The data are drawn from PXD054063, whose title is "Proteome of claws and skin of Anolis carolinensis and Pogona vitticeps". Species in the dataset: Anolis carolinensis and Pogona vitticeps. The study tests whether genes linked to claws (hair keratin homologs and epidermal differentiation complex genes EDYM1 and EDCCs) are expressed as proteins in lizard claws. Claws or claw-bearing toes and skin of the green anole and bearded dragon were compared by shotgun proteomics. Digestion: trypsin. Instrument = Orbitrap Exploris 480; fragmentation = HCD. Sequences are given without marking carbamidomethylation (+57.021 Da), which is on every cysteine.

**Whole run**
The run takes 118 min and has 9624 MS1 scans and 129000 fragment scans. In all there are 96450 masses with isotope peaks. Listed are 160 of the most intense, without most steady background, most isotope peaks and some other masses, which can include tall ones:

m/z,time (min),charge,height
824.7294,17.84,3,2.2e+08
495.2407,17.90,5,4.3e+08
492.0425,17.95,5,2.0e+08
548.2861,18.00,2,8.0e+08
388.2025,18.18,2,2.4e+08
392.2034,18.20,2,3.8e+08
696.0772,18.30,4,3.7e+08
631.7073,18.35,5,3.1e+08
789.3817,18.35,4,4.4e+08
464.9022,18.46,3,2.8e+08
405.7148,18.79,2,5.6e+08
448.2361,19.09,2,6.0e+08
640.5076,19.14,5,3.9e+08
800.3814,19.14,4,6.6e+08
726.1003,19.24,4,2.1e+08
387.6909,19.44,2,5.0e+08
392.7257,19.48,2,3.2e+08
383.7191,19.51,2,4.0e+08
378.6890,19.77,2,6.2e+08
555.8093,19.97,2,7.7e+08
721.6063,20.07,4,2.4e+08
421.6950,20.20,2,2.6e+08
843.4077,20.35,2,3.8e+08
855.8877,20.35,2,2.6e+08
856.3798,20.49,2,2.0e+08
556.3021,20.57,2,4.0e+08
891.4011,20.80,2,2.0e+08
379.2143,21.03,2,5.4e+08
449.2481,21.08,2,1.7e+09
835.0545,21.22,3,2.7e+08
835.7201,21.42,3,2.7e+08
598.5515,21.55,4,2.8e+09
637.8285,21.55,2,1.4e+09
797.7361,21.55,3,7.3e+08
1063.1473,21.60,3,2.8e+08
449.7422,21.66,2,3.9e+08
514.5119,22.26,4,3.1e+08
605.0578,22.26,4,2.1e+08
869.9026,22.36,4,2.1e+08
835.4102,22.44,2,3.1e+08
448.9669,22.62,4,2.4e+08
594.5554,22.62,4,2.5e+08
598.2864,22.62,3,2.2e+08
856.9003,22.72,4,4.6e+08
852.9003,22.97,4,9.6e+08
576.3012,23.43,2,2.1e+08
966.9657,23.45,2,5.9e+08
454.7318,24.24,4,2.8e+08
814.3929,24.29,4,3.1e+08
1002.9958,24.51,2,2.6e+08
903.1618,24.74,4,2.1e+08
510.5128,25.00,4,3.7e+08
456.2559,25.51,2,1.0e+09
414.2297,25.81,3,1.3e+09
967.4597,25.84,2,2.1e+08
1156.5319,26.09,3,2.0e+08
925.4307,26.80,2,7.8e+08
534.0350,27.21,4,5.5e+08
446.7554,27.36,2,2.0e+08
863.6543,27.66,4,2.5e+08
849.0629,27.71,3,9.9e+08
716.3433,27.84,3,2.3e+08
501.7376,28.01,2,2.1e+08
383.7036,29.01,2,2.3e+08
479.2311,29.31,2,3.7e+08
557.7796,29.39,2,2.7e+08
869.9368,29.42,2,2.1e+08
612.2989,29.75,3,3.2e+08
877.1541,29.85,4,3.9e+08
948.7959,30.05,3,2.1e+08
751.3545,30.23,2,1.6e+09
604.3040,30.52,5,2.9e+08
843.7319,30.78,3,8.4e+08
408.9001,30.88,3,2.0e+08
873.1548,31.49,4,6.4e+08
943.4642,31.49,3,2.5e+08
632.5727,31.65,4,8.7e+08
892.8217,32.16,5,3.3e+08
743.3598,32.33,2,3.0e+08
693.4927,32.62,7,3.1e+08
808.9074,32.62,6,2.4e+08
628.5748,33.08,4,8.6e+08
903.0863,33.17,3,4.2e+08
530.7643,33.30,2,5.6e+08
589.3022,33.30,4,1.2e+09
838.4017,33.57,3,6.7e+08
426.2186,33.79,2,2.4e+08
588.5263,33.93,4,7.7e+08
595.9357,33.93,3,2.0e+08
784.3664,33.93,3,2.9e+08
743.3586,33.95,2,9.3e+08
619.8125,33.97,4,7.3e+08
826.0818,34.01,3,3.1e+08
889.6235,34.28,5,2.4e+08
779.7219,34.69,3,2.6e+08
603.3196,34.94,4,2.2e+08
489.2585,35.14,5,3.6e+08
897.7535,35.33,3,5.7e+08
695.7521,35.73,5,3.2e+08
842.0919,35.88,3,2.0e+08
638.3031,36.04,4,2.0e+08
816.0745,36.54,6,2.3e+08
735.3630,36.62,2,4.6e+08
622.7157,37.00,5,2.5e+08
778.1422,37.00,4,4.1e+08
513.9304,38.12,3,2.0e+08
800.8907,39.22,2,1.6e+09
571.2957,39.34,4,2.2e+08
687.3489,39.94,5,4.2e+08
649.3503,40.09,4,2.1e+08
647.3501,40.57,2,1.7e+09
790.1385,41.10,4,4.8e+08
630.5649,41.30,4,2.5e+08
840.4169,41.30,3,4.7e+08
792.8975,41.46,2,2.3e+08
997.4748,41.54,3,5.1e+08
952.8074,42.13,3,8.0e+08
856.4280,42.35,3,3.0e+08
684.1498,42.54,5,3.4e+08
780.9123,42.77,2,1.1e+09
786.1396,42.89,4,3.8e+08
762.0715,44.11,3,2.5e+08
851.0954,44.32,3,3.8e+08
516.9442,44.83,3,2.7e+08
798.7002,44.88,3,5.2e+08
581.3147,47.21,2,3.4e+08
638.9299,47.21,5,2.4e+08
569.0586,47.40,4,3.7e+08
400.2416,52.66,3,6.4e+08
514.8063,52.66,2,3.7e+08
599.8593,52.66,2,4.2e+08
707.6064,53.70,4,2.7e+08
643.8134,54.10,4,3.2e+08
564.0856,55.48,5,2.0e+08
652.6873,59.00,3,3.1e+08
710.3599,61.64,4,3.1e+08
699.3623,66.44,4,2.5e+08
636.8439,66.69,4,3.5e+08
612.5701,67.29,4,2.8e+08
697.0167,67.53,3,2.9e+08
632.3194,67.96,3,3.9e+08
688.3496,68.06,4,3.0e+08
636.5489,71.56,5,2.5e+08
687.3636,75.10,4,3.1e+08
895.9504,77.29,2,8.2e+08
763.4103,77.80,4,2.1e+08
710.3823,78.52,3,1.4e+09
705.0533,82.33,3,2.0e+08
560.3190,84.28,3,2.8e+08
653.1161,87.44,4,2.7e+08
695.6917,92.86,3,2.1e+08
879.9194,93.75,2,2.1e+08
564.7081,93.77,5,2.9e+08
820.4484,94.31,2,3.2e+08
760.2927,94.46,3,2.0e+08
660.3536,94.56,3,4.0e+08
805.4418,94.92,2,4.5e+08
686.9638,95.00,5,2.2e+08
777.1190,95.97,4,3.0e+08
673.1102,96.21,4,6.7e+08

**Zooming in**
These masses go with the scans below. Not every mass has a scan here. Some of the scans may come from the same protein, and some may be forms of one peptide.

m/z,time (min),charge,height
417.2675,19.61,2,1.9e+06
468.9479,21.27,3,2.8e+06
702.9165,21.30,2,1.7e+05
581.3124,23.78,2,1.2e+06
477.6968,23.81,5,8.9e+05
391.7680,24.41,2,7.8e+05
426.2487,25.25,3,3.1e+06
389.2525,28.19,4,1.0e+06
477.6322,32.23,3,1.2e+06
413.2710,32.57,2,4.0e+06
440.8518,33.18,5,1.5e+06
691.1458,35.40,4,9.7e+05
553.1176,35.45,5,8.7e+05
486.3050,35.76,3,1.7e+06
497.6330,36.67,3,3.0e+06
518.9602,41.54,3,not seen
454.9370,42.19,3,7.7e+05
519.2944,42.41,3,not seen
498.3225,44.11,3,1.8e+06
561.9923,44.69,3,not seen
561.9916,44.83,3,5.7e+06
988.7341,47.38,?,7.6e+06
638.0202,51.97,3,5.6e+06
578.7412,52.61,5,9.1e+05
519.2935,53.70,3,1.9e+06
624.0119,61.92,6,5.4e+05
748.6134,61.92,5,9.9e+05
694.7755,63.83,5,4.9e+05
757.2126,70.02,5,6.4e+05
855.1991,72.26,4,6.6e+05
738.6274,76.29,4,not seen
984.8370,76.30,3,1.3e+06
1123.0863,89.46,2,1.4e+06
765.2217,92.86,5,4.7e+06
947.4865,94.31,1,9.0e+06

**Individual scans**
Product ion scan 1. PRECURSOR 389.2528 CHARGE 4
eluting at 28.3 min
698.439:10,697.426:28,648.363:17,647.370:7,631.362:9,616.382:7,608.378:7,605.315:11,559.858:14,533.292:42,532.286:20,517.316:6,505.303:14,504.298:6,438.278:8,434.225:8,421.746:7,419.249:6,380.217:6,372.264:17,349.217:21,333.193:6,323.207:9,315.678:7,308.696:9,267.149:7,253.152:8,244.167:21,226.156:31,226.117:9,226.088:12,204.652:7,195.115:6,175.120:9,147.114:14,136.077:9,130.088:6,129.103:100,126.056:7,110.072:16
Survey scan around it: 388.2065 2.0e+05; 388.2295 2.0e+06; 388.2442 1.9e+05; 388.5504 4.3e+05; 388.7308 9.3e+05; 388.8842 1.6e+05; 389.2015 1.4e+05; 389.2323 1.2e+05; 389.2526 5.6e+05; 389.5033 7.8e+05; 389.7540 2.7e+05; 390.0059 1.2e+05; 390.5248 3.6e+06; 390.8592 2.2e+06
Best hit: IKPPPPKVPEVPKK [probable]
Ion assignments:
y1-H2O	129.103
y1-NH3	130.088
y1	147.114
y6++	349.217
y3	372.264
y12+++	438.278
internal-PPPPK	517.316
y10++	559.858
y11++	608.378
y6	697.426

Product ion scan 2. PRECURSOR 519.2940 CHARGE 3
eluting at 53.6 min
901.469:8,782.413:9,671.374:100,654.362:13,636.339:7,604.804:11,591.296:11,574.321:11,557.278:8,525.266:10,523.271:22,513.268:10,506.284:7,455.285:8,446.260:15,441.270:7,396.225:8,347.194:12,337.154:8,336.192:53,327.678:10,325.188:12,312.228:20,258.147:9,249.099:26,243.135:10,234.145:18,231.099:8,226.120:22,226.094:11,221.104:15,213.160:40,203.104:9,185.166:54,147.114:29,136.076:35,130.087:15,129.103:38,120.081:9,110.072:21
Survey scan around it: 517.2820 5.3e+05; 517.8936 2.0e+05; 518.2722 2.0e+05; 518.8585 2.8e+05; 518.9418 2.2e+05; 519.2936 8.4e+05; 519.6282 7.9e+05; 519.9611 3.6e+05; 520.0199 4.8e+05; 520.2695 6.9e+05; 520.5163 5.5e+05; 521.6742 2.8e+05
Best hit: IVVLETTEPQVAEK [secure]
Ion assignments:
y1-H2O	129.103
y1-NH3	130.087
y1	147.114
a2	185.166
internal-TT	203.104
b2	213.160
internal-PQ	226.120
internal-ET	231.099
internal-LE	243.135
y2-H2O	258.147
b3	312.228
internal-PQV	325.188
y6-NH3++	327.678
y6++	336.192
y3	347.194
internal-PQVA	396.225
internal-VVLE	441.270
y4	446.260
internal-PQVAE	525.266
y10-H2O++	557.278
y5	574.321
y6	671.374
y7-H2O	782.413
y8	901.469

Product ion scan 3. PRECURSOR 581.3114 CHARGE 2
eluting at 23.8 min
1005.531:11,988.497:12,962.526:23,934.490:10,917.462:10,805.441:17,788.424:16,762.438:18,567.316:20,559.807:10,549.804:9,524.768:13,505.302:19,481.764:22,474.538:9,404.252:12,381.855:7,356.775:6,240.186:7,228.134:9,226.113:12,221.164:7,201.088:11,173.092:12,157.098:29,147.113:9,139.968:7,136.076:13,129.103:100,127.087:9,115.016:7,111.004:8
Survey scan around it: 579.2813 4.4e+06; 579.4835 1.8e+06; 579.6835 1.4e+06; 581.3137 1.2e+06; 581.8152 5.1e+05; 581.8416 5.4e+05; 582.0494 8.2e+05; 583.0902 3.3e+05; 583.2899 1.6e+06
Best hit: GVAEEK[Carbamyl]TSVAK [probable]
Ion assignments:
a2	129.103
y1	147.113
b2	157.098
internal-AE-CO	173.092
internal-AE	201.088
b3	228.134
y4	404.252
y5	505.302
y7-NH3	788.424
y7	805.441
y8-NH3	917.462
y8	934.490
y9-NH3	988.497
y9	1005.531

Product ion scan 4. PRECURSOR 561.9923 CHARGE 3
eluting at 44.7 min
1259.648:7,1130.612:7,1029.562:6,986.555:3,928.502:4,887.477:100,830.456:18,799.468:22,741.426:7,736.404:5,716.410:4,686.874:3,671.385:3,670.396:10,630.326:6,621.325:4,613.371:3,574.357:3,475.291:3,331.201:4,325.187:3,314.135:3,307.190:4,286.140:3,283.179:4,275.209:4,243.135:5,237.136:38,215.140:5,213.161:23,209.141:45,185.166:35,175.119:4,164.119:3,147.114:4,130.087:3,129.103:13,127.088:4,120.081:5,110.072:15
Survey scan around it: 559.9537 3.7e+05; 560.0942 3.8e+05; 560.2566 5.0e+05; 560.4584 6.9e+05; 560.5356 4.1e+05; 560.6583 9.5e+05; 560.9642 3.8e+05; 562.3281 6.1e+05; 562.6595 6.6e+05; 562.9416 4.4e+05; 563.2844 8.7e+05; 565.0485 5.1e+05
Against scan 2, the neutral mass is about 128.09 Da heavier. The peaks in common include that scan's b2 and y1. Moved by the same mass: that scan's y3 to 475.291 (y4 here), y4 to 574.357 (y5 here), y6 to 799.468 (y7 here), y8 to 1029.562 (y9 here).
Best hit: IVVLETTEPQVAEKK [secure]
Ion assignments:
y1-H2O	129.103
y1-NH3	130.087
y1	147.114
a2	185.166
b2	213.161
y2	275.209
internal-PQV	325.187
y4	475.291
y5	574.357
y11-H2O++	621.325
y11++	630.326
y12++	686.874
y13++	736.404
y7	799.468
y8	928.502
y9	1029.562
y10	1130.612
y11	1259.648

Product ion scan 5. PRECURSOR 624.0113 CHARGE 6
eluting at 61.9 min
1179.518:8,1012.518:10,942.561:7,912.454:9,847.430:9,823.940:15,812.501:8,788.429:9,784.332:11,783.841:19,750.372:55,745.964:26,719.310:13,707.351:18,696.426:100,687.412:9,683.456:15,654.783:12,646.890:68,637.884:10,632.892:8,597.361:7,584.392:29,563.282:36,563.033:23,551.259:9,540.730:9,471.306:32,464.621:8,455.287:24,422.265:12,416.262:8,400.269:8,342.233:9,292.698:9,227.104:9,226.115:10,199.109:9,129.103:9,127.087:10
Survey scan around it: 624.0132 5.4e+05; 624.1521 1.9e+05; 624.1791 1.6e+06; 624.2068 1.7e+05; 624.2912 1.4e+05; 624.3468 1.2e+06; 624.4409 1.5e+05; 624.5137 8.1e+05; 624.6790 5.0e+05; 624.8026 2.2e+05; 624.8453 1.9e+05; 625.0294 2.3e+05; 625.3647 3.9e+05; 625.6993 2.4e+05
Best hit: IRVTKPGKPESVVVPESIEHEEEVEEEVIAKPR [probable]
Ion assignments:
b2-NH3++	127.087
internal-PE-CO	199.109
internal-PE	227.104
y5++	292.698
y6++	342.233
y3	400.269
b13+++	464.621
y4	471.306
y5	584.392
b11++	597.361
b12-H2O++	637.884
b12++	646.890
y6	683.456
b13-H2O++	687.412
b13++	696.426
b14++	745.964
y19+++	750.372
y7	812.501
y14++	847.430

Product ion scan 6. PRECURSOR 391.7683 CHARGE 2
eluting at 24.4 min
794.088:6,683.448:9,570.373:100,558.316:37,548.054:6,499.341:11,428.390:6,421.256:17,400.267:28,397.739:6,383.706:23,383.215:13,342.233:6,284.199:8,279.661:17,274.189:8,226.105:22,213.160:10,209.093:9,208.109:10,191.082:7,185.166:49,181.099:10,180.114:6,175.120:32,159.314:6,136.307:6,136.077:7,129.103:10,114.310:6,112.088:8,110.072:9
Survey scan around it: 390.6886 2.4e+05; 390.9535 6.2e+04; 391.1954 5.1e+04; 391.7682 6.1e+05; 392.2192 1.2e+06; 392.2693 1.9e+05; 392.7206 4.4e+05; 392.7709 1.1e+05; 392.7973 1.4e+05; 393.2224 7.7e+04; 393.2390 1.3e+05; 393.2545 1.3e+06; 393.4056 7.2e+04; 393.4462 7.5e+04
Best hit: VIAVPKR [secure]
Ion assignments:
R-NH3 immonium	112.088
y1	175.120
a2	185.166
b2	213.160
b3	284.199
y6++	342.233
y3	400.267
y4	499.341
y5	570.373
y6	683.448

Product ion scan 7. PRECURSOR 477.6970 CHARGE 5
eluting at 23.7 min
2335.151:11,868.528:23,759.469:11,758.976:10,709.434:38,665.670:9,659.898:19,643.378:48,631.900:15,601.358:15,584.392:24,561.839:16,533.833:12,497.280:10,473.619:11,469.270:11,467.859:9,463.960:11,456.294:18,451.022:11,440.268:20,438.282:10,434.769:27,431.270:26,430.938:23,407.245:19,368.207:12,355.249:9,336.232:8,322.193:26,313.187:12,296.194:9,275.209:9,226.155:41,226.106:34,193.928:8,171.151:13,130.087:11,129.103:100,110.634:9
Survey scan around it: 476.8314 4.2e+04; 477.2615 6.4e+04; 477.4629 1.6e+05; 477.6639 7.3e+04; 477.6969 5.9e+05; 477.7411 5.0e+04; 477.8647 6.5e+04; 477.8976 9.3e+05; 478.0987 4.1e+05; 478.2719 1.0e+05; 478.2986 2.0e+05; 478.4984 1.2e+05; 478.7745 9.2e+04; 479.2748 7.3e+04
Best hit: RVVTKPSKPEPVVVPKPAEAKK [probable]
Ion assignments:
y1-H2O	129.103
y1-NH3	130.087
internal-KP	226.155
y2	275.209
y6-H2O++	313.187
y6++	322.193
b3	355.249
b11+++	407.245
y8++	434.769
b4-H2O	438.282
b12+++	440.268
b4	456.294
y10++	533.833
b10++	561.839
b5	584.392
b11-H2O++	601.358
y12++	631.900
y6	643.378
b12++	659.898
b13++	709.434
b14++	758.976
y8	868.528

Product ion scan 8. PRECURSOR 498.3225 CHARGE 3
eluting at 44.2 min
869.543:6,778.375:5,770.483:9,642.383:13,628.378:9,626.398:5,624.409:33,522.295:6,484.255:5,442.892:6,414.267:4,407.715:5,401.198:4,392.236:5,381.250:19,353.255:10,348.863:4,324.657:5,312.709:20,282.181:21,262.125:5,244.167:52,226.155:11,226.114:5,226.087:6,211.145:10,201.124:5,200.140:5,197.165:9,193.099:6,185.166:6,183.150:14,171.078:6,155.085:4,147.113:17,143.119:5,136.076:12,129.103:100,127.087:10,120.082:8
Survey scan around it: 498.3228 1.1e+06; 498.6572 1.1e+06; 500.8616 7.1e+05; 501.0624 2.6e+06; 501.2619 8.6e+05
Best hit: KIVTEAKVPLAVPK [secure]
Ion assignments:
y1-H2O	129.103
y1	147.113
y2-H2O	226.155
y2	244.167
internal-PLA	282.181
y6++	312.709
internal-VPLA	381.250
y4	414.267
y6	624.409
y12++	626.398
b6	642.383
b7	770.483
b8	869.543

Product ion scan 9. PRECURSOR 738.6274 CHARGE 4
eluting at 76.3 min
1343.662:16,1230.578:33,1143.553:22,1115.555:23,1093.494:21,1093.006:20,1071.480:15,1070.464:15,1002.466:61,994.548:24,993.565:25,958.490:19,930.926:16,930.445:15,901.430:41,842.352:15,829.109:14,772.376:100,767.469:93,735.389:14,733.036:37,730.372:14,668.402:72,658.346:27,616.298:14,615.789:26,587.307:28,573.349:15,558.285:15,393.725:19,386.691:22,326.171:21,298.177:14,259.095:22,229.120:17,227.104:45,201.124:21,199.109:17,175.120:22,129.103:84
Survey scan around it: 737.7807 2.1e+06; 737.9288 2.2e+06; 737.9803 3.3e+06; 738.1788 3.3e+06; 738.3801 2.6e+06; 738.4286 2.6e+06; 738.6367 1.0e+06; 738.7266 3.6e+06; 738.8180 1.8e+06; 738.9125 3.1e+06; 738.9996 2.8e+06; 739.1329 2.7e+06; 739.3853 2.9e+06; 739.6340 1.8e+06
Best hit: KLEPTVVPEVEEEEIDITEPYHAER [probable]
Ion assignments:
y1	175.120
internal-PT	199.109
internal-TV	201.124
internal-EP	227.104
internal-EV	229.120
internal-EE	259.095
internal-PTV	298.177
internal-VPE	326.171
y6++	386.691
y9++	558.285
y10++	615.789
b6	668.402
b7	767.469
y6	772.376
b9	993.565
y8	1002.466
y18++	1093.006
y9	1115.555
y10	1230.578
y11	1343.662

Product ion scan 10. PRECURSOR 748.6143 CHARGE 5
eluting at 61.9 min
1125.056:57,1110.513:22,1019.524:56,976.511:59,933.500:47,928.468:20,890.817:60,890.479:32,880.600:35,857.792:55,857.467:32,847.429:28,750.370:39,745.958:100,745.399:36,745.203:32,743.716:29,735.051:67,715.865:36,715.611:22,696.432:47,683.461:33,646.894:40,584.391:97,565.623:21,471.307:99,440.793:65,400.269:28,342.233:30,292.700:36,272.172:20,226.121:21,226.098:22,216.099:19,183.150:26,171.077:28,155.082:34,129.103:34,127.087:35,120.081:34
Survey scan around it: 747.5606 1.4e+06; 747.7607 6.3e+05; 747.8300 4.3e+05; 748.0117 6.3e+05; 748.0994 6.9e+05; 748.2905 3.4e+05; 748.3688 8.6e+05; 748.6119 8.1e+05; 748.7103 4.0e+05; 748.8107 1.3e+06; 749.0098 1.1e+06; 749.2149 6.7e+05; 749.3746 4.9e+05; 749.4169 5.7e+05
The same neutral mass as scan 5, at another charge and at about the same time. Shared peaks include that scan's y3, y4, y5, y5++, y6, y6++, y14++ and y19+++.
Best hit: IRVTKPGKPESVVVPESIEHEEEVEEEVIAKPR [probable]
Ion assignments:
b2-NH3++	127.087
internal-PG	155.082
y2	272.172
y5++	292.700
y6++	342.233
y3	400.269
b8++	440.793
y4	471.307
y5	584.391
b12++	646.894
y6	683.461
b13++	696.432
p-NH3^5	745.203
p-NH3^5 M+1	745.399
b14++	745.958
y19+++	750.370
y14++	847.429
b23+++	857.467
b24+++	890.479
b24+++ M+1	890.817
b25+++	933.500
b26+++	976.511
b27+++	1019.524
y19++	1125.056

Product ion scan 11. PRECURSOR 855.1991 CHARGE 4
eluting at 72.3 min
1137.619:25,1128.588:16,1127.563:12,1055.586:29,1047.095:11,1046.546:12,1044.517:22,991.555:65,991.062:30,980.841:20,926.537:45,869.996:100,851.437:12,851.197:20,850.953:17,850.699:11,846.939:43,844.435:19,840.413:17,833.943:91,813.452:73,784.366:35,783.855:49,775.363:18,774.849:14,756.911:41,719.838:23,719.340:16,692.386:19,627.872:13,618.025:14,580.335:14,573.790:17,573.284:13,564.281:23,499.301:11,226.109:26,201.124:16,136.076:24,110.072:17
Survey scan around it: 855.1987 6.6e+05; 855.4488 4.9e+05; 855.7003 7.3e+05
Best hit: EVIHHEVAETYEEILLEEKEQRVPAAISR [probable]
Ion assignments:
H immonium	110.072
Y immonium	136.076
a2	201.124
y9++	499.301
b10-H2O++	564.281
b10++	573.284
b10++ M+1	573.790
y15+++	580.335
y16+++	618.025
y11++	627.872
y12++	692.386
b12++	719.340
b12++ M+1	719.838
y13++	756.911
b13-H2O++	774.849
b13++	783.855
y14++	813.452
b14++	840.413
b7	844.435
p-H2O++++	850.699
p-NH3++++	850.953
p-NH3++++ M+1	851.197
y15++	869.996
y16++	926.537
y17++	991.062
y17++ M+1	991.555
b9	1044.517
y18++	1055.586
b10-H2O	1127.563
y19-NH3++	1128.588

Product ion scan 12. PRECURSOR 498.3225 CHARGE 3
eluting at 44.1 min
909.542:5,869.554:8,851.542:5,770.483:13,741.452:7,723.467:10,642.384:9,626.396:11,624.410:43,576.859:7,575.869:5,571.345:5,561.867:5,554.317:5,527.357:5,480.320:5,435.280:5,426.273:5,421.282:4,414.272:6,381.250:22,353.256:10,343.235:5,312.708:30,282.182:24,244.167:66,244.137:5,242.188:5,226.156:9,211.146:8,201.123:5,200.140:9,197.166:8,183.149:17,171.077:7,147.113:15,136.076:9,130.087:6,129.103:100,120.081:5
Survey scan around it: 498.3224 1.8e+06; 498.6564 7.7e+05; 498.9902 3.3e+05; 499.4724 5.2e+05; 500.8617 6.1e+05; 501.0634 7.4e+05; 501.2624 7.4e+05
Same precursor as scan 8 and at about the same time. Recurring here: scan 8's b7, b8, y1, y2, y4, y6, y6++ and y12++.
Best hit: KIVTEAKVPLAVPK [secure]
Ion assignments:
y1-H2O	129.103
y1-NH3	130.087
y1	147.113
internal-PL-CO	183.149
internal-AK	200.140
internal-VT	201.123
internal-PL	211.146
y2-H2O	226.156
b2	242.188
y2	244.167
internal-PLA	282.182
y6++	312.708
y3	343.235
internal-VPLA	381.250
y4	414.272
b8-H2O++	426.273
b8++	435.280
y5	527.357
b5-NH3	554.317
b5	571.345
b11++	575.869
y11++	576.859
y6	624.410
y12++	626.396
b6	642.384
y7	723.467
b7	770.483
b8-H2O	851.542
b8	869.554

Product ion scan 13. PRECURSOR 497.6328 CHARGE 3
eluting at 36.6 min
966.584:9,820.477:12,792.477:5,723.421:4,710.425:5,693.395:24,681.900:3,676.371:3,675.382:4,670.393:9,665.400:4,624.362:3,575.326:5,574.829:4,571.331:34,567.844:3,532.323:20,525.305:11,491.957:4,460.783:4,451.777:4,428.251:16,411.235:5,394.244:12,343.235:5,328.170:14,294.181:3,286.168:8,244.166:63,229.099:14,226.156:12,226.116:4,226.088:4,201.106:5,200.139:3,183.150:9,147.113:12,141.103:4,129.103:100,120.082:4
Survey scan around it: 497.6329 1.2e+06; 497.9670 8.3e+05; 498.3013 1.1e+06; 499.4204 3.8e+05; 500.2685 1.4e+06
Best hit: KVEAPPAKVPMVPK [secure]
Ion assignments:
y1-H2O	129.103
y1	147.113
internal-AK	200.139
internal-PM-CO	201.106
y2-H2O	226.156
internal-PM	229.099
y2	244.166
y5++	286.168
internal-VPM	328.170
y3	343.235
internal-PPAK	394.244
b4	428.251
b9-H2O++	451.777
b9++	460.783
p-NH3+++	491.957
b5	525.305
y10++	532.323
y11++	567.844
y5	571.331
b11++	574.829
b11++ M+1	575.326
b12++	624.362
a7	665.400
y6	670.393
b7-H2O	675.382
b7-NH3	676.371
y13++	681.900
b7	693.395
y9	966.584

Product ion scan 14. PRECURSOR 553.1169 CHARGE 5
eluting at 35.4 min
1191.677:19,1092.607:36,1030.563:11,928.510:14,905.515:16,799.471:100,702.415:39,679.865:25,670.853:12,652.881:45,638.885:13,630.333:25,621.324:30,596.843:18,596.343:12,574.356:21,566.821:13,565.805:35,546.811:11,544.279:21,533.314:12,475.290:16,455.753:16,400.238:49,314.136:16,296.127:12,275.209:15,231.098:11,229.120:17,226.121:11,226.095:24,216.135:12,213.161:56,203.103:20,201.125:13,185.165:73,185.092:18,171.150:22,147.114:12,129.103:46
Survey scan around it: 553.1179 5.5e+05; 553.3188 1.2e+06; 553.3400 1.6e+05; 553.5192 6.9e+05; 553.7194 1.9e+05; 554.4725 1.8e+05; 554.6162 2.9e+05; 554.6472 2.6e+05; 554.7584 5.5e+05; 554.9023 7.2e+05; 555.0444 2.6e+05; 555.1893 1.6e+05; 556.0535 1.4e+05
Best hit: IVASKPTKPEPGVVVETTEPQVAEKK [probable]
Ion assignments:
y1-H2O	129.103
y1	147.114
internal-TT-H2O	185.092
a2	185.165
internal-VE-CO	201.125
internal-TT	203.103
b2	213.161
internal-SK	216.135
internal-PQ	226.121
internal-VE	229.120
internal-ET	231.098
y2	275.209
y7++	400.238
y8-H2O++	455.753
y4	475.290
y10++	565.805
y5	574.356
y11-H2O++	621.324
y11++	630.333
b13++	652.881
y12-H2O++	670.853
y12++	679.865
y6	702.415
y7	799.471
y8	928.510
b20++	1030.563

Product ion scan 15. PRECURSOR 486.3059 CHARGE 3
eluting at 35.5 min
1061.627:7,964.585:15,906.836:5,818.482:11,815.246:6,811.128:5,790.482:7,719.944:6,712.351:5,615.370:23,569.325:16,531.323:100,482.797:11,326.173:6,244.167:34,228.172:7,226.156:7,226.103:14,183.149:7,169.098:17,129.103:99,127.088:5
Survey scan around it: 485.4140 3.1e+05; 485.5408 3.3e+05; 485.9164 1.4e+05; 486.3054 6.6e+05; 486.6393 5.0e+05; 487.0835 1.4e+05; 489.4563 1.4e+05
Best hit: KVPAPPAKVPEVPK [probable]
Ion assignments:
y1-H2O	129.103
internal-PA	169.098
y2-H2O	226.156
b2	228.172
y2	244.167
internal-VPE	326.173
y9++	482.797
y10++	531.323
y5	569.325
y12++	615.370
y9	964.585
y10	1061.627

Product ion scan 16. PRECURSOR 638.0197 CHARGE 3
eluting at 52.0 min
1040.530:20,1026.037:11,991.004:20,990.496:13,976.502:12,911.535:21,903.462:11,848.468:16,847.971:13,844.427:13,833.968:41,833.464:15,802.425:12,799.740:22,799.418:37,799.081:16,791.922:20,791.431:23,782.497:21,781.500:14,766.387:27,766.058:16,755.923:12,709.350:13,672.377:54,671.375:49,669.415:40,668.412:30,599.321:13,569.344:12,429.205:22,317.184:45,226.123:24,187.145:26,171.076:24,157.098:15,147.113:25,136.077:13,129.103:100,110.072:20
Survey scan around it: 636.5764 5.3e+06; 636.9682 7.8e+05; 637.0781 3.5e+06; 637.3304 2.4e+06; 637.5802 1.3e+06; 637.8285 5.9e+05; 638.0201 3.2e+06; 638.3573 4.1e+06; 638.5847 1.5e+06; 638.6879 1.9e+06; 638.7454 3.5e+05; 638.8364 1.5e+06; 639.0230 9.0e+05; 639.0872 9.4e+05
Relative to scan 2, this peptide measures about 356.18 Da heavier. Recurring here: that scan's y1 and y6. Moved by the same mass: that scan's b2 to 569.344 (b5 here), b3 to 668.412 (b6 here).
Best hit: AERIVVLETTEPQVAEK [probable]
Ion assignments:
y1-H2O	129.103
y1	147.113
b5	569.344
b6	668.412
y6	671.375
b7	781.500
y15-NH3++	847.971
y15-NH3++ M+1	848.468

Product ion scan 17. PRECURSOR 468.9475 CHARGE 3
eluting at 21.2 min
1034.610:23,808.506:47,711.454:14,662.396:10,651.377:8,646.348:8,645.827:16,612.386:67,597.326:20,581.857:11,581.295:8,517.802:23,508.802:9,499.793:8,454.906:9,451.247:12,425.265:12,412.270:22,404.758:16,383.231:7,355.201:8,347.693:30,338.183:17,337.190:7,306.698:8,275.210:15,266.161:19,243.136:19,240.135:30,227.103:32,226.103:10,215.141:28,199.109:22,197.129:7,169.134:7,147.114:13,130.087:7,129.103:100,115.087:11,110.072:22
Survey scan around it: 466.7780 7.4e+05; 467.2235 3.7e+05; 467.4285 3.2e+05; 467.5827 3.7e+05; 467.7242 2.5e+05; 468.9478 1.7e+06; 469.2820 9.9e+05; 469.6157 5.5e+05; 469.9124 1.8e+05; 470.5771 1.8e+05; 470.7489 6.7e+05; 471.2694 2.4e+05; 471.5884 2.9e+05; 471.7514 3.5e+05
Best hit: LEKPEPVSIHKK [secure]
Ion assignments:
H immonium	110.072
y1-H2O	129.103
y1-NH3	130.087
y1	147.114
internal-PV-CO	169.134
internal-PV	197.129
internal-PE-CO	199.109
a2	215.141
internal-PE	227.103
b2	243.136
internal-HK	266.161
y2	275.210
y5++	306.698
internal-EKP-H2O	337.190
internal-SIH	338.183
b6++	347.693
internal-EKP	355.201
y7++	404.758
y3	412.270
y9-H2O++	508.802
y9++	517.802
y10++	581.857
b5	597.326
y5	612.386
y6	711.454
y7	808.506
y9	1034.610

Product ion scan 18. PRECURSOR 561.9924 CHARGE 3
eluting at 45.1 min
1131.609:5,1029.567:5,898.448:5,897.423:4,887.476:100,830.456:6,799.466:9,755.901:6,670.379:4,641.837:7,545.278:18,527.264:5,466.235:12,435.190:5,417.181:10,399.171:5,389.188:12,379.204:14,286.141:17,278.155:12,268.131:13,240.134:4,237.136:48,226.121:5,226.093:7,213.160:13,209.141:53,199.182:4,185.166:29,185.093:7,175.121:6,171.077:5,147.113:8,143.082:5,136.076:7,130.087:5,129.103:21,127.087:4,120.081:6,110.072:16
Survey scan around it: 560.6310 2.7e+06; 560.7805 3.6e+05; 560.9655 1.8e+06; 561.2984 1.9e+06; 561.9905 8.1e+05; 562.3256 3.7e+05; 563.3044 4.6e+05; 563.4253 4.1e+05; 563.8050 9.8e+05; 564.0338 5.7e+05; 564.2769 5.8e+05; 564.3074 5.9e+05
Same precursor as scan 4 and at about the same time. Recurring here: scan 4's b2, y1, y7 and y9.
Best hit: IVVLETTEPQVAEKK [probable]
Ion assignments:
y1-H2O	129.103
y1-NH3	130.087
y1	147.113
a2	185.166
b2	213.160
y7	799.466
y9	1029.567

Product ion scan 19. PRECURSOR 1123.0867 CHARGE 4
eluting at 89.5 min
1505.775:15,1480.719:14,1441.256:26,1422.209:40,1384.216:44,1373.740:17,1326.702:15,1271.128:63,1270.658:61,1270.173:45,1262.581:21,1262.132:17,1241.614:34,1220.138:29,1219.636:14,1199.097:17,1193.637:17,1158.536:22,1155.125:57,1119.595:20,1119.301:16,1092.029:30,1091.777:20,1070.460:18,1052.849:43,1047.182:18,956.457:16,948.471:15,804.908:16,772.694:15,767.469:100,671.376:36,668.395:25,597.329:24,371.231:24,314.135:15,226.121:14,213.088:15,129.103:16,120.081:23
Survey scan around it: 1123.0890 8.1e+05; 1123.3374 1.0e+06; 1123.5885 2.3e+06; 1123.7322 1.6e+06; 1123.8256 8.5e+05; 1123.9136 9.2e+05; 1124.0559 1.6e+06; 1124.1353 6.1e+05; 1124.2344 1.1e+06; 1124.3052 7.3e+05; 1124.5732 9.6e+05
Best hit: KLEPTVVPEVEEEEIDITEPYHAERIVVLETTEPQVAEK at M+1 [probable]
Ion assignments:
y1-H2O	129.103
b3	371.231
b6	668.395
y6	671.376
b7	767.469
b14++	804.908
y20++	1155.125
y21++	1219.636
y21++ M+1	1220.138
y23++	1326.702
y24++	1384.216

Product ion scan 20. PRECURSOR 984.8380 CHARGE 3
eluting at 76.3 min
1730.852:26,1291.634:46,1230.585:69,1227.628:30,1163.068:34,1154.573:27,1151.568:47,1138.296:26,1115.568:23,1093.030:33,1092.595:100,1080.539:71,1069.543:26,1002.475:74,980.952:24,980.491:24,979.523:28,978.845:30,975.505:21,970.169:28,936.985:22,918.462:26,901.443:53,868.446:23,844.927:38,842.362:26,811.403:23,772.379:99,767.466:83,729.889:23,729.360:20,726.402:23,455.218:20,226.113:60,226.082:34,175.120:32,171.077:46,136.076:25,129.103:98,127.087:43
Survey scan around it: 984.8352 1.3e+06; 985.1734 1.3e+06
Best hit: KLEPTVVPEVEEEEIDITEPYHAER at M+1 [probable]
Ion assignments:
Y immonium	136.076
y1	175.120
internal-PEVE	455.218
b7	767.466
y6	772.379
b17++	975.505
y8	1002.475
y18++	1093.030
y9	1115.568
y10	1230.585

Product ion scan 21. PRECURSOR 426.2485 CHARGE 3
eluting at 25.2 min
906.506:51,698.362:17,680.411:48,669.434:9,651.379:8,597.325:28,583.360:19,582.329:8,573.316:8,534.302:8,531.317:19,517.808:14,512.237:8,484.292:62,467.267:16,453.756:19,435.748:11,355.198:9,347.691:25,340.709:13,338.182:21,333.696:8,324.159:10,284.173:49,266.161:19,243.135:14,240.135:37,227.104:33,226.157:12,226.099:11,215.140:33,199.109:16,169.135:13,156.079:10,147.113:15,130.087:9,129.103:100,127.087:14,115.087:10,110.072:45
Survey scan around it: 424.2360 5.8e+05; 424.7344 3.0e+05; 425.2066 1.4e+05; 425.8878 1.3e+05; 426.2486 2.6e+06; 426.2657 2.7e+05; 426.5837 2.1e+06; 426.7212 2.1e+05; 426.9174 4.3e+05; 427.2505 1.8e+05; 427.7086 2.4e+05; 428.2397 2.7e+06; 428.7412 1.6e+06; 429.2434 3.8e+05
Compared with scan 17, the neutral mass is about 128.10 Da lighter. Recurring here: scan 17's b2, b5, b6++ and y1. Shifted by that mass, divided by the ion's charge: scan 17's y3 to 284.173 (y2 here), y5 to 484.292 (y4 here), y6 to 583.360 (y5 here), y7 to 680.411 (y6 here), y7++ to 340.709 (y6++ here).
Best hit: LEKPEPVSIHK [secure]
Ion assignments:
H immonium	110.072
y1-H2O	129.103
y1-NH3	130.087
y1	147.113
internal-PE-CO	199.109
a2	215.140
internal-KP	226.157
internal-PE	227.104
b2	243.135
y2-H2O	266.161
y2	284.173
internal-PEP	324.159
internal-SIH	338.182
y6++	340.709
b6++	347.691
internal-EKP	355.198
y8++	453.756
y4-NH3	467.267
y4	484.292
y9++	517.808
internal-PVSIH	534.302
y10-H2O++	573.316
y10++	582.329
y5	583.360
b5	597.325
y6	680.411
y8	906.506

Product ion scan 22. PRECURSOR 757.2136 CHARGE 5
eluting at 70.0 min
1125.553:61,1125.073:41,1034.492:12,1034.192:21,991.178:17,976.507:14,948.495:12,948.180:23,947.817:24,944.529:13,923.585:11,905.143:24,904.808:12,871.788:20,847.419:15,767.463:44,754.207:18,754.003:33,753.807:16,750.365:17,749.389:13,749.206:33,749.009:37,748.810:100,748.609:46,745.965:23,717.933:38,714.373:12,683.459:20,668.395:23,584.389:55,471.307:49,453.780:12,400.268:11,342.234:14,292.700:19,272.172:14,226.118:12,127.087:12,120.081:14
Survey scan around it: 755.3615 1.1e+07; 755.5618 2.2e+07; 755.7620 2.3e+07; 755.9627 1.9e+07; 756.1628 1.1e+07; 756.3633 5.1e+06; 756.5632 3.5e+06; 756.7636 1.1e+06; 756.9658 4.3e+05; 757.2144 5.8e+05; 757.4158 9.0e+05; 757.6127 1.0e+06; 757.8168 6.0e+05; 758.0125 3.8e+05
Best hit: IRVTKPGK[Carbamyl]PESVVVPESIEHEEEVEEEVIAKPR [outside chance]; or IRVTK[Carbamyl]PGKPESVVVPESIEHEEEVEEEVIAKPR [outside chance]
Ion assignments (top candidate):
b2-NH3++	127.087
y2	272.172
y5++	292.700
y6++	342.234
y3	400.268
b8-NH3++	453.780
y4	471.307
y5	584.389
b12++	668.395
y6	683.459
y12++	714.373
b13++	717.933
y19+++	750.365
p-NH3^5	753.807
p-NH3^5 M+1	754.003
p-NH3^5 M+2	754.207
b14++	767.463
y14++	847.419
b23+++	871.788
b24+++	904.808
b24+++ M+1	905.143
b8	923.585
b25+++	947.817

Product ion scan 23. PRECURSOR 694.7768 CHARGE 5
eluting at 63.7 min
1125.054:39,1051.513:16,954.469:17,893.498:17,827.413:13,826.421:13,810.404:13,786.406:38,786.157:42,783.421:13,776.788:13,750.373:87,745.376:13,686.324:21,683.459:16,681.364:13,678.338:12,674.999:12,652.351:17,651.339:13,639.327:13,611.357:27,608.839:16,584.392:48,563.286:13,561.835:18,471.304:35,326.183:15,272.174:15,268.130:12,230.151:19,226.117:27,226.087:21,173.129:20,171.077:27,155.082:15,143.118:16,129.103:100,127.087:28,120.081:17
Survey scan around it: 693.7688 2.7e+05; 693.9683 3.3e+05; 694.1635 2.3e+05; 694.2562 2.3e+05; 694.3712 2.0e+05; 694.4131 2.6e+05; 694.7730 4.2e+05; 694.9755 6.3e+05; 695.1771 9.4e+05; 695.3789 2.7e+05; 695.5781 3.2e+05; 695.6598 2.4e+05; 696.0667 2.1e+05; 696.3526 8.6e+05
Compared with scan 5, this peptide measures about 269.18 Da lighter. Recurring here: that scan's y4, y5, y6 and y19+++. Shifted by that mass, divided by the ion's charge: scan 5's b13++ to 561.835 (b11++ here).
Best hit: VTKPGKPESVVVPESIEHEEEVEEEVIAKPR [uncertain]
Ion assignments:
a2	173.129
y2	272.174
y4	471.304
b11++	561.835
y5	584.392
b12++	611.357
y17+++	674.999
y6	683.459
y19+++	750.373
y19++	1125.054

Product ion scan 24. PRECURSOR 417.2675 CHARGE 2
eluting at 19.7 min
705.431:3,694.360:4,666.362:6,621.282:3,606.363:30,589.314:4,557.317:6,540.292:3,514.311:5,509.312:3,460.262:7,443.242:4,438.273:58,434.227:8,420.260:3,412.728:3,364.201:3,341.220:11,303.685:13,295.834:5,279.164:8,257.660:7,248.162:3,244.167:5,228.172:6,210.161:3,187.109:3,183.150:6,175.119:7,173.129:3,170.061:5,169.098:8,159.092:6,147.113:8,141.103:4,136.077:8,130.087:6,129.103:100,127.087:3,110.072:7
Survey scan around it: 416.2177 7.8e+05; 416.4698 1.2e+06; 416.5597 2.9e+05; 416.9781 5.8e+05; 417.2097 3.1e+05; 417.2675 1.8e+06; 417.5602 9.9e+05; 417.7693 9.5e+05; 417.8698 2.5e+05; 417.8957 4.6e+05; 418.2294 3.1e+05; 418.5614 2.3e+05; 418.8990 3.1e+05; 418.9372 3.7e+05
Best hit: KVPAPPPK [secure]
Ion assignments:
y1-H2O	129.103
y1-NH3	130.087
y1	147.113
b2-H2O	210.161
b2	228.172
y2	244.167
y6++	303.685
y3	341.220
y4-H2O	420.260
y4	438.273
y5	509.312
y6	606.363
y7	705.431

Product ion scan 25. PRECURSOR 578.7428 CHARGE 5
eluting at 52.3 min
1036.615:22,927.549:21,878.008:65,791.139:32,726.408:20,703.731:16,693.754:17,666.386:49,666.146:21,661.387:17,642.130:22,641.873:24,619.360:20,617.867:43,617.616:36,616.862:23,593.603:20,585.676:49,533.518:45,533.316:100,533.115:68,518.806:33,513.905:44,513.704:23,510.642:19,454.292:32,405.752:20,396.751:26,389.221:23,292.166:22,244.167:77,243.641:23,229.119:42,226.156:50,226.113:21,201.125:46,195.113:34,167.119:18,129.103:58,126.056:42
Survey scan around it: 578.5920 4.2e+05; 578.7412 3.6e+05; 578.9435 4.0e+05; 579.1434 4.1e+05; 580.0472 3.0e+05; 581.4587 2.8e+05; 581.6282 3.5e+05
Best hit: VEPPPPPPPKVPEAPKPVPEEKVPIPK [probable]
Ion assignments:
y1-H2O	129.103
a2	201.125
y2-H2O	226.156
b2	229.119
y2	244.167
internal-PPP	292.166
internal-PPPP	389.221
y7-H2O++	396.751
y7++	405.752
y24^5	513.704
y24^5 M+1	513.905
y9++	518.806
y25^5	533.115
y25^5 M+1	533.316
y25^5 M+2	533.518
b17+++	585.676
b12++	616.862
y18+++	661.387
y19+++	693.754
b17++	878.008
y17++	927.549
y9	1036.615

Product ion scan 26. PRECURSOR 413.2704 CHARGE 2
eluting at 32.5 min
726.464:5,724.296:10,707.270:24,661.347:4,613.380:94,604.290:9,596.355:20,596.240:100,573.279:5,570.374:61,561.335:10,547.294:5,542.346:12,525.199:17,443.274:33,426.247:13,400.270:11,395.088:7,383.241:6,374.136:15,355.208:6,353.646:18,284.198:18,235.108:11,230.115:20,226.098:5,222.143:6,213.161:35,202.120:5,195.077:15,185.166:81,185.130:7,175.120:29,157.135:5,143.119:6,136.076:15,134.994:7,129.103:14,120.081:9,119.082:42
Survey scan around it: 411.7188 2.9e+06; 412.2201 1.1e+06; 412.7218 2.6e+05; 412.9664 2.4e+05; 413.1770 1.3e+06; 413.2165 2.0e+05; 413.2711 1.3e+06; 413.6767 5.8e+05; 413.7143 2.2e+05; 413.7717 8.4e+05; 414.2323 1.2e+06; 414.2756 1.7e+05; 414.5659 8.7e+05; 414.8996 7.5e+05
Compared with scan 6, the neutral mass is about 43.00 Da heavier. The peaks in common include scan 6's b2, b3 and y1. Moved by the same mass: scan 6's y3 to 443.274, y4 to 542.346, y5 to 613.380, y6 to 726.464.
Best hit: VIAVPK[Carbamyl]R [probable]
Ion assignments:
internal-IA-CO	157.135
y1	175.120
internal-IA	185.130
a2	185.166
b2	213.161
b3	284.198
y3-NH3	426.247
y3	443.274
y4	542.346
y5-NH3	596.355
y5	613.380
y6	726.464

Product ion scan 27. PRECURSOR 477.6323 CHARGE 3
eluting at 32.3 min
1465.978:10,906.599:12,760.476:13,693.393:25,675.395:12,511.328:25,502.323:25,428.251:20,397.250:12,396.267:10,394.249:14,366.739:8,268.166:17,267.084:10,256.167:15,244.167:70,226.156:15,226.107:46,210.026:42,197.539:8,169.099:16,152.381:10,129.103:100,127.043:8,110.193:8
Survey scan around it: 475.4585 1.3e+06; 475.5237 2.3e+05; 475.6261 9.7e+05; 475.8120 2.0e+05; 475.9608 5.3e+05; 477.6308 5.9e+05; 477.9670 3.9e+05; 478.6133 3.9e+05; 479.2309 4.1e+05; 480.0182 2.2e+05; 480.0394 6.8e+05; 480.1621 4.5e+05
Best hit: KVEAPPAKVPAVPK [probable]
Ion assignments:
y1-H2O	129.103
y2-H2O	226.156
y2	244.167
y5++	256.167
internal-VPA	268.166
internal-PPAK	394.249
y4-NH3	397.250
b4	428.251
y10++	502.323
y5	511.328
b7-H2O	675.395
b7	693.393

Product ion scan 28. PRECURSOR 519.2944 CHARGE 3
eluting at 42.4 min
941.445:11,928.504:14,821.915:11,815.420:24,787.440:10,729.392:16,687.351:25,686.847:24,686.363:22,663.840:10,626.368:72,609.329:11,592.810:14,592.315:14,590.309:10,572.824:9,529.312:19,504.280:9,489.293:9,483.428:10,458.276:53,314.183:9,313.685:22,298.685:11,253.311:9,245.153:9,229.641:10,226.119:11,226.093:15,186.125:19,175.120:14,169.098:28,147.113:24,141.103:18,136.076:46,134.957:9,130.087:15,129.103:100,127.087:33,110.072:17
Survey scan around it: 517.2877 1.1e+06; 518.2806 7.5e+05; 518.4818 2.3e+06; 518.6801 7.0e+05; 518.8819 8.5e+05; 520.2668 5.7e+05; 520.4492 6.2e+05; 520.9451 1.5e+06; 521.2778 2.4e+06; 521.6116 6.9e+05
Best hit: KVISEEELPAPVSR at M+2 [secure]
Ion assignments:
y1	175.120
y4++	229.641
y6++	313.685
y4	458.276
b9-H2O++	504.280
y5	529.312
y6-NH3	609.329
y6	626.368
b7	815.420
b8	928.504

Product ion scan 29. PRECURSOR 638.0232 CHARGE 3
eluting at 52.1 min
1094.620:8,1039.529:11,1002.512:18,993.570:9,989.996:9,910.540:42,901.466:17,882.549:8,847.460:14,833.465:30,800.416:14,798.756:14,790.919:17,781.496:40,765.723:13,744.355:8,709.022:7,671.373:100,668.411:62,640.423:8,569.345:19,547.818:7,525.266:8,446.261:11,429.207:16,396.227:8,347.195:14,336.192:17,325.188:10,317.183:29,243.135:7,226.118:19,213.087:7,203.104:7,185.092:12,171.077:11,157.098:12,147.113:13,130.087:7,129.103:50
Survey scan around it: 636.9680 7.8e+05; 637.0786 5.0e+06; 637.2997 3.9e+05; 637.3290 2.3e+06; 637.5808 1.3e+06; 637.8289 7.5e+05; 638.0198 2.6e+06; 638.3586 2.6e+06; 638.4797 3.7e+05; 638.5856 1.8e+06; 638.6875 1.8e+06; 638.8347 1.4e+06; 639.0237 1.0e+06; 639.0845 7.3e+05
Same precursor as scan 16 and at about the same time. Shared peaks include scan 16's b5, b6, b7, y1 and y6.
Best hit: AERIVVLETTEPQVAEK [secure]
Ion assignments:
y1-H2O	129.103
y1-NH3	130.087
y1	147.113
internal-TT-H2O	185.092
internal-TT	203.104
internal-PQ	226.118
internal-LE	243.135
internal-PQV	325.188
y6++	336.192
y3	347.195
internal-PQVA	396.227
y4	446.261
internal-PQVAE	525.266
b10-H2O++	547.818
b5	569.345
b6	668.411
y6	671.373
b7	781.496
y7	800.416
a8	882.549
y8	901.466
b8	910.540
b9-H2O	993.570
y9	1002.512
b10-H2O	1094.620

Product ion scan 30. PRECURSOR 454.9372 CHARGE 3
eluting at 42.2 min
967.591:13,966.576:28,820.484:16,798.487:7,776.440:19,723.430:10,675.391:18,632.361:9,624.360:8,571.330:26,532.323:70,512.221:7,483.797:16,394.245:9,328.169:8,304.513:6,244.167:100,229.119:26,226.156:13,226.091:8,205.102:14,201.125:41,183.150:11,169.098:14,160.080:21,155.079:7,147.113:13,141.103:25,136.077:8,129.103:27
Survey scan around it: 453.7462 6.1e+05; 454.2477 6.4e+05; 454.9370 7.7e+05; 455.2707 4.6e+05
Relative to scan 13, the neutral mass is about 128.09 Da lighter. The peaks in common include that scan's y1, y2, y5, y9 and y10++.
Best hit: VEAPPAKVPMVPK [probable]
Ion assignments:
y1-H2O	129.103
internal-AP-CO	141.103
y1	147.113
internal-AP	169.098
a2	201.125
y2-H2O	226.156
b2	229.119
y2	244.167
internal-VPM	328.169
internal-PPAK	394.245
y9++	483.797
y10++	532.323
y5	571.330
internal-PAKVPM	624.360
y12++	632.361
b7-H2O	675.391
y7	798.487
y9	966.576

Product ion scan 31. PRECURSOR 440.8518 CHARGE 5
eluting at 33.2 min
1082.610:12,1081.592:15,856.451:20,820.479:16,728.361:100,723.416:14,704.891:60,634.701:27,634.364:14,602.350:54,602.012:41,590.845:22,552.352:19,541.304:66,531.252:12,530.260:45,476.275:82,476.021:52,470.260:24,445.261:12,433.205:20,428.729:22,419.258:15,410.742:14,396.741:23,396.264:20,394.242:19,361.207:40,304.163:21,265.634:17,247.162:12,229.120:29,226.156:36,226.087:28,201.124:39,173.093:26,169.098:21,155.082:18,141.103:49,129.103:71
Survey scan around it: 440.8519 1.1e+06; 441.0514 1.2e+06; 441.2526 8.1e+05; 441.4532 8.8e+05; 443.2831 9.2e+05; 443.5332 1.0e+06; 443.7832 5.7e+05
Best hit: VEAPPAKVPMVPKKPTPEER [secure]
Ion assignments:
internal-AP-CO	141.103
internal-AP	169.098
a2	201.124
internal-PK	226.156
b2	229.120
y4++	265.634
y2	304.163
y9+++	361.207
internal-PAKV	396.264
b8++	396.741
y7++	428.729
y3	433.205
b9++	445.261
y12+++	470.260
y4	530.260
y9++	541.304
internal-PKKPT	552.352
y10++	590.845
y16+++	602.012
y16+++ M+1	602.350
y17+++	634.364
y17+++ M+1	634.701
y12++	704.891
y6	728.361
y7	856.451
y9	1081.592

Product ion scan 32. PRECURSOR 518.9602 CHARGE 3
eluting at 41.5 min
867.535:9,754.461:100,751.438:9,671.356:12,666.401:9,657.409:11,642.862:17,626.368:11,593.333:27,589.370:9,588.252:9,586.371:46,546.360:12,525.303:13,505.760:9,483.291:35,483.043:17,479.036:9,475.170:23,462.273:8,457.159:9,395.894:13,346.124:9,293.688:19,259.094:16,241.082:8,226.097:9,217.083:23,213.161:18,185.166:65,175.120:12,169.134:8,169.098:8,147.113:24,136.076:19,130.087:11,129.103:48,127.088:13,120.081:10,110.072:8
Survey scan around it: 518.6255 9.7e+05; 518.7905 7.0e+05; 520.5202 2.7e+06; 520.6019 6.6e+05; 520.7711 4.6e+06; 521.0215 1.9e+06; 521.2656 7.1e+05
Best hit: VISEEELPAPVSRK at M+1 [probable]
Ion assignments:
y1-H2O	129.103
y1-NH3	130.087
y1	147.113
internal-PA	169.098
a2	185.166
b2	213.161
internal-SE	217.083
internal-EE-H2O	241.082
internal-EE	259.094
y5++	293.688
internal-SEE	346.124
internal-SEEE	475.170
y5	586.371
y6	657.409
y12++	671.356
y7	754.461
y8	867.535

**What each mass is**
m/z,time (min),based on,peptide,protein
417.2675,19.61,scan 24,KVPAPPPK,TTN
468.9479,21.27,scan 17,LEKPEPVSIHKK,TTN
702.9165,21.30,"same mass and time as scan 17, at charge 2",LEKPEPVSIHKK,TTN
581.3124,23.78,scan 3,GVAEEK[Carbamyl]TSVAK,TTN
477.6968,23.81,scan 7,RVVTKPSKPEPVVVPKPAEAKK,TTN
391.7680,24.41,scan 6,VIAVPKR,TTN
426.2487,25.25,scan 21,LEKPEPVSIHK,TTN
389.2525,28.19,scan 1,IKPPPPKVPEVPKK,TTN
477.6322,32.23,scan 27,KVEAPPAKVPAVPK,TTN
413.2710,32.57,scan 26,VIAVPK[Carbamyl]R,TTN
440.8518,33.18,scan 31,VEAPPAKVPMVPKKPTPEER,TTN
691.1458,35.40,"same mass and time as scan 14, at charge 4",IVASKPTKPEPGVVVETTEPQVAEKK,TTN
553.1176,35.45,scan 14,IVASKPTKPEPGVVVETTEPQVAEKK,TTN
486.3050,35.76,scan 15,KVPAPPAKVPEVPK,TTN
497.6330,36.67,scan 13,KVEAPPAKVPMVPK,TTN
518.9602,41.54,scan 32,VISEEELPAPVSRK at M+1,TTN
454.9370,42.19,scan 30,VEAPPAKVPMVPK,TTN
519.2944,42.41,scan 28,KVISEEELPAPVSR at M+2,TTN
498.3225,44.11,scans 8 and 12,KIVTEAKVPLAVPK,TTN
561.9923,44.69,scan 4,IVVLETTEPQVAEKK,TTN
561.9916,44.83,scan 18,IVVLETTEPQVAEKK,TTN
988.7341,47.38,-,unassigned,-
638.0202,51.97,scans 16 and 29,AERIVVLETTEPQVAEK,TTN
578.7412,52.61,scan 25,VEPPPPPPPKVPEAPKPVPEEKVPIPK,TTN
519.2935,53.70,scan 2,IVVLETTEPQVAEK,TTN
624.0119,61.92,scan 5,IRVTKPGKPESVVVPESIEHEEEVEEEVIAKPR,TTN
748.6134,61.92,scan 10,IRVTKPGKPESVVVPESIEHEEEVEEEVIAKPR,TTN
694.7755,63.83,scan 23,VTKPGKPESVVVPESIEHEEEVEEEVIAKPR (uncertain),"TTN, if the peptide is right"
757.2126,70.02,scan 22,IRVTKPGK[Carbamyl]PESVVVPESIEHEEEVEEEVIAKPR (only a guess),"TTN, if the peptide is right"
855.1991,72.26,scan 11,EVIHHEVAETYEEILLEEKEQRVPAAISR,TTN
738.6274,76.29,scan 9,KLEPTVVPEVEEEEIDITEPYHAER,TTN
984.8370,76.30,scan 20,KLEPTVVPEVEEEEIDITEPYHAER at M+1,TTN
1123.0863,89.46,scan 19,KLEPTVVPEVEEEEIDITEPYHAERIVVLETTEPQVAEK at M+1,TTN
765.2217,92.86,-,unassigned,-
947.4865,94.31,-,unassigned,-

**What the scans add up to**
- Scans 1, 2, 3, 4, 5, 6, 7, 8, 9, 10, 11, 12, 13, 14, 15, 16, 17, 18, 19, 20, 21, 24, 25, 26, 27, 28, 29, 30, 31 and 32: 24 peptides of Titin (TTN, A0ABM5EUM0). These scans cover residues 11037-11050, 11066-11092, 11150-11190, 11197-11225, 11386-11392, 11510-11553, 11569-11591, 11610-11631, 11633-11658 and 11731-11803 of its 35318 residues. Scans 22 and 23 may belong here too.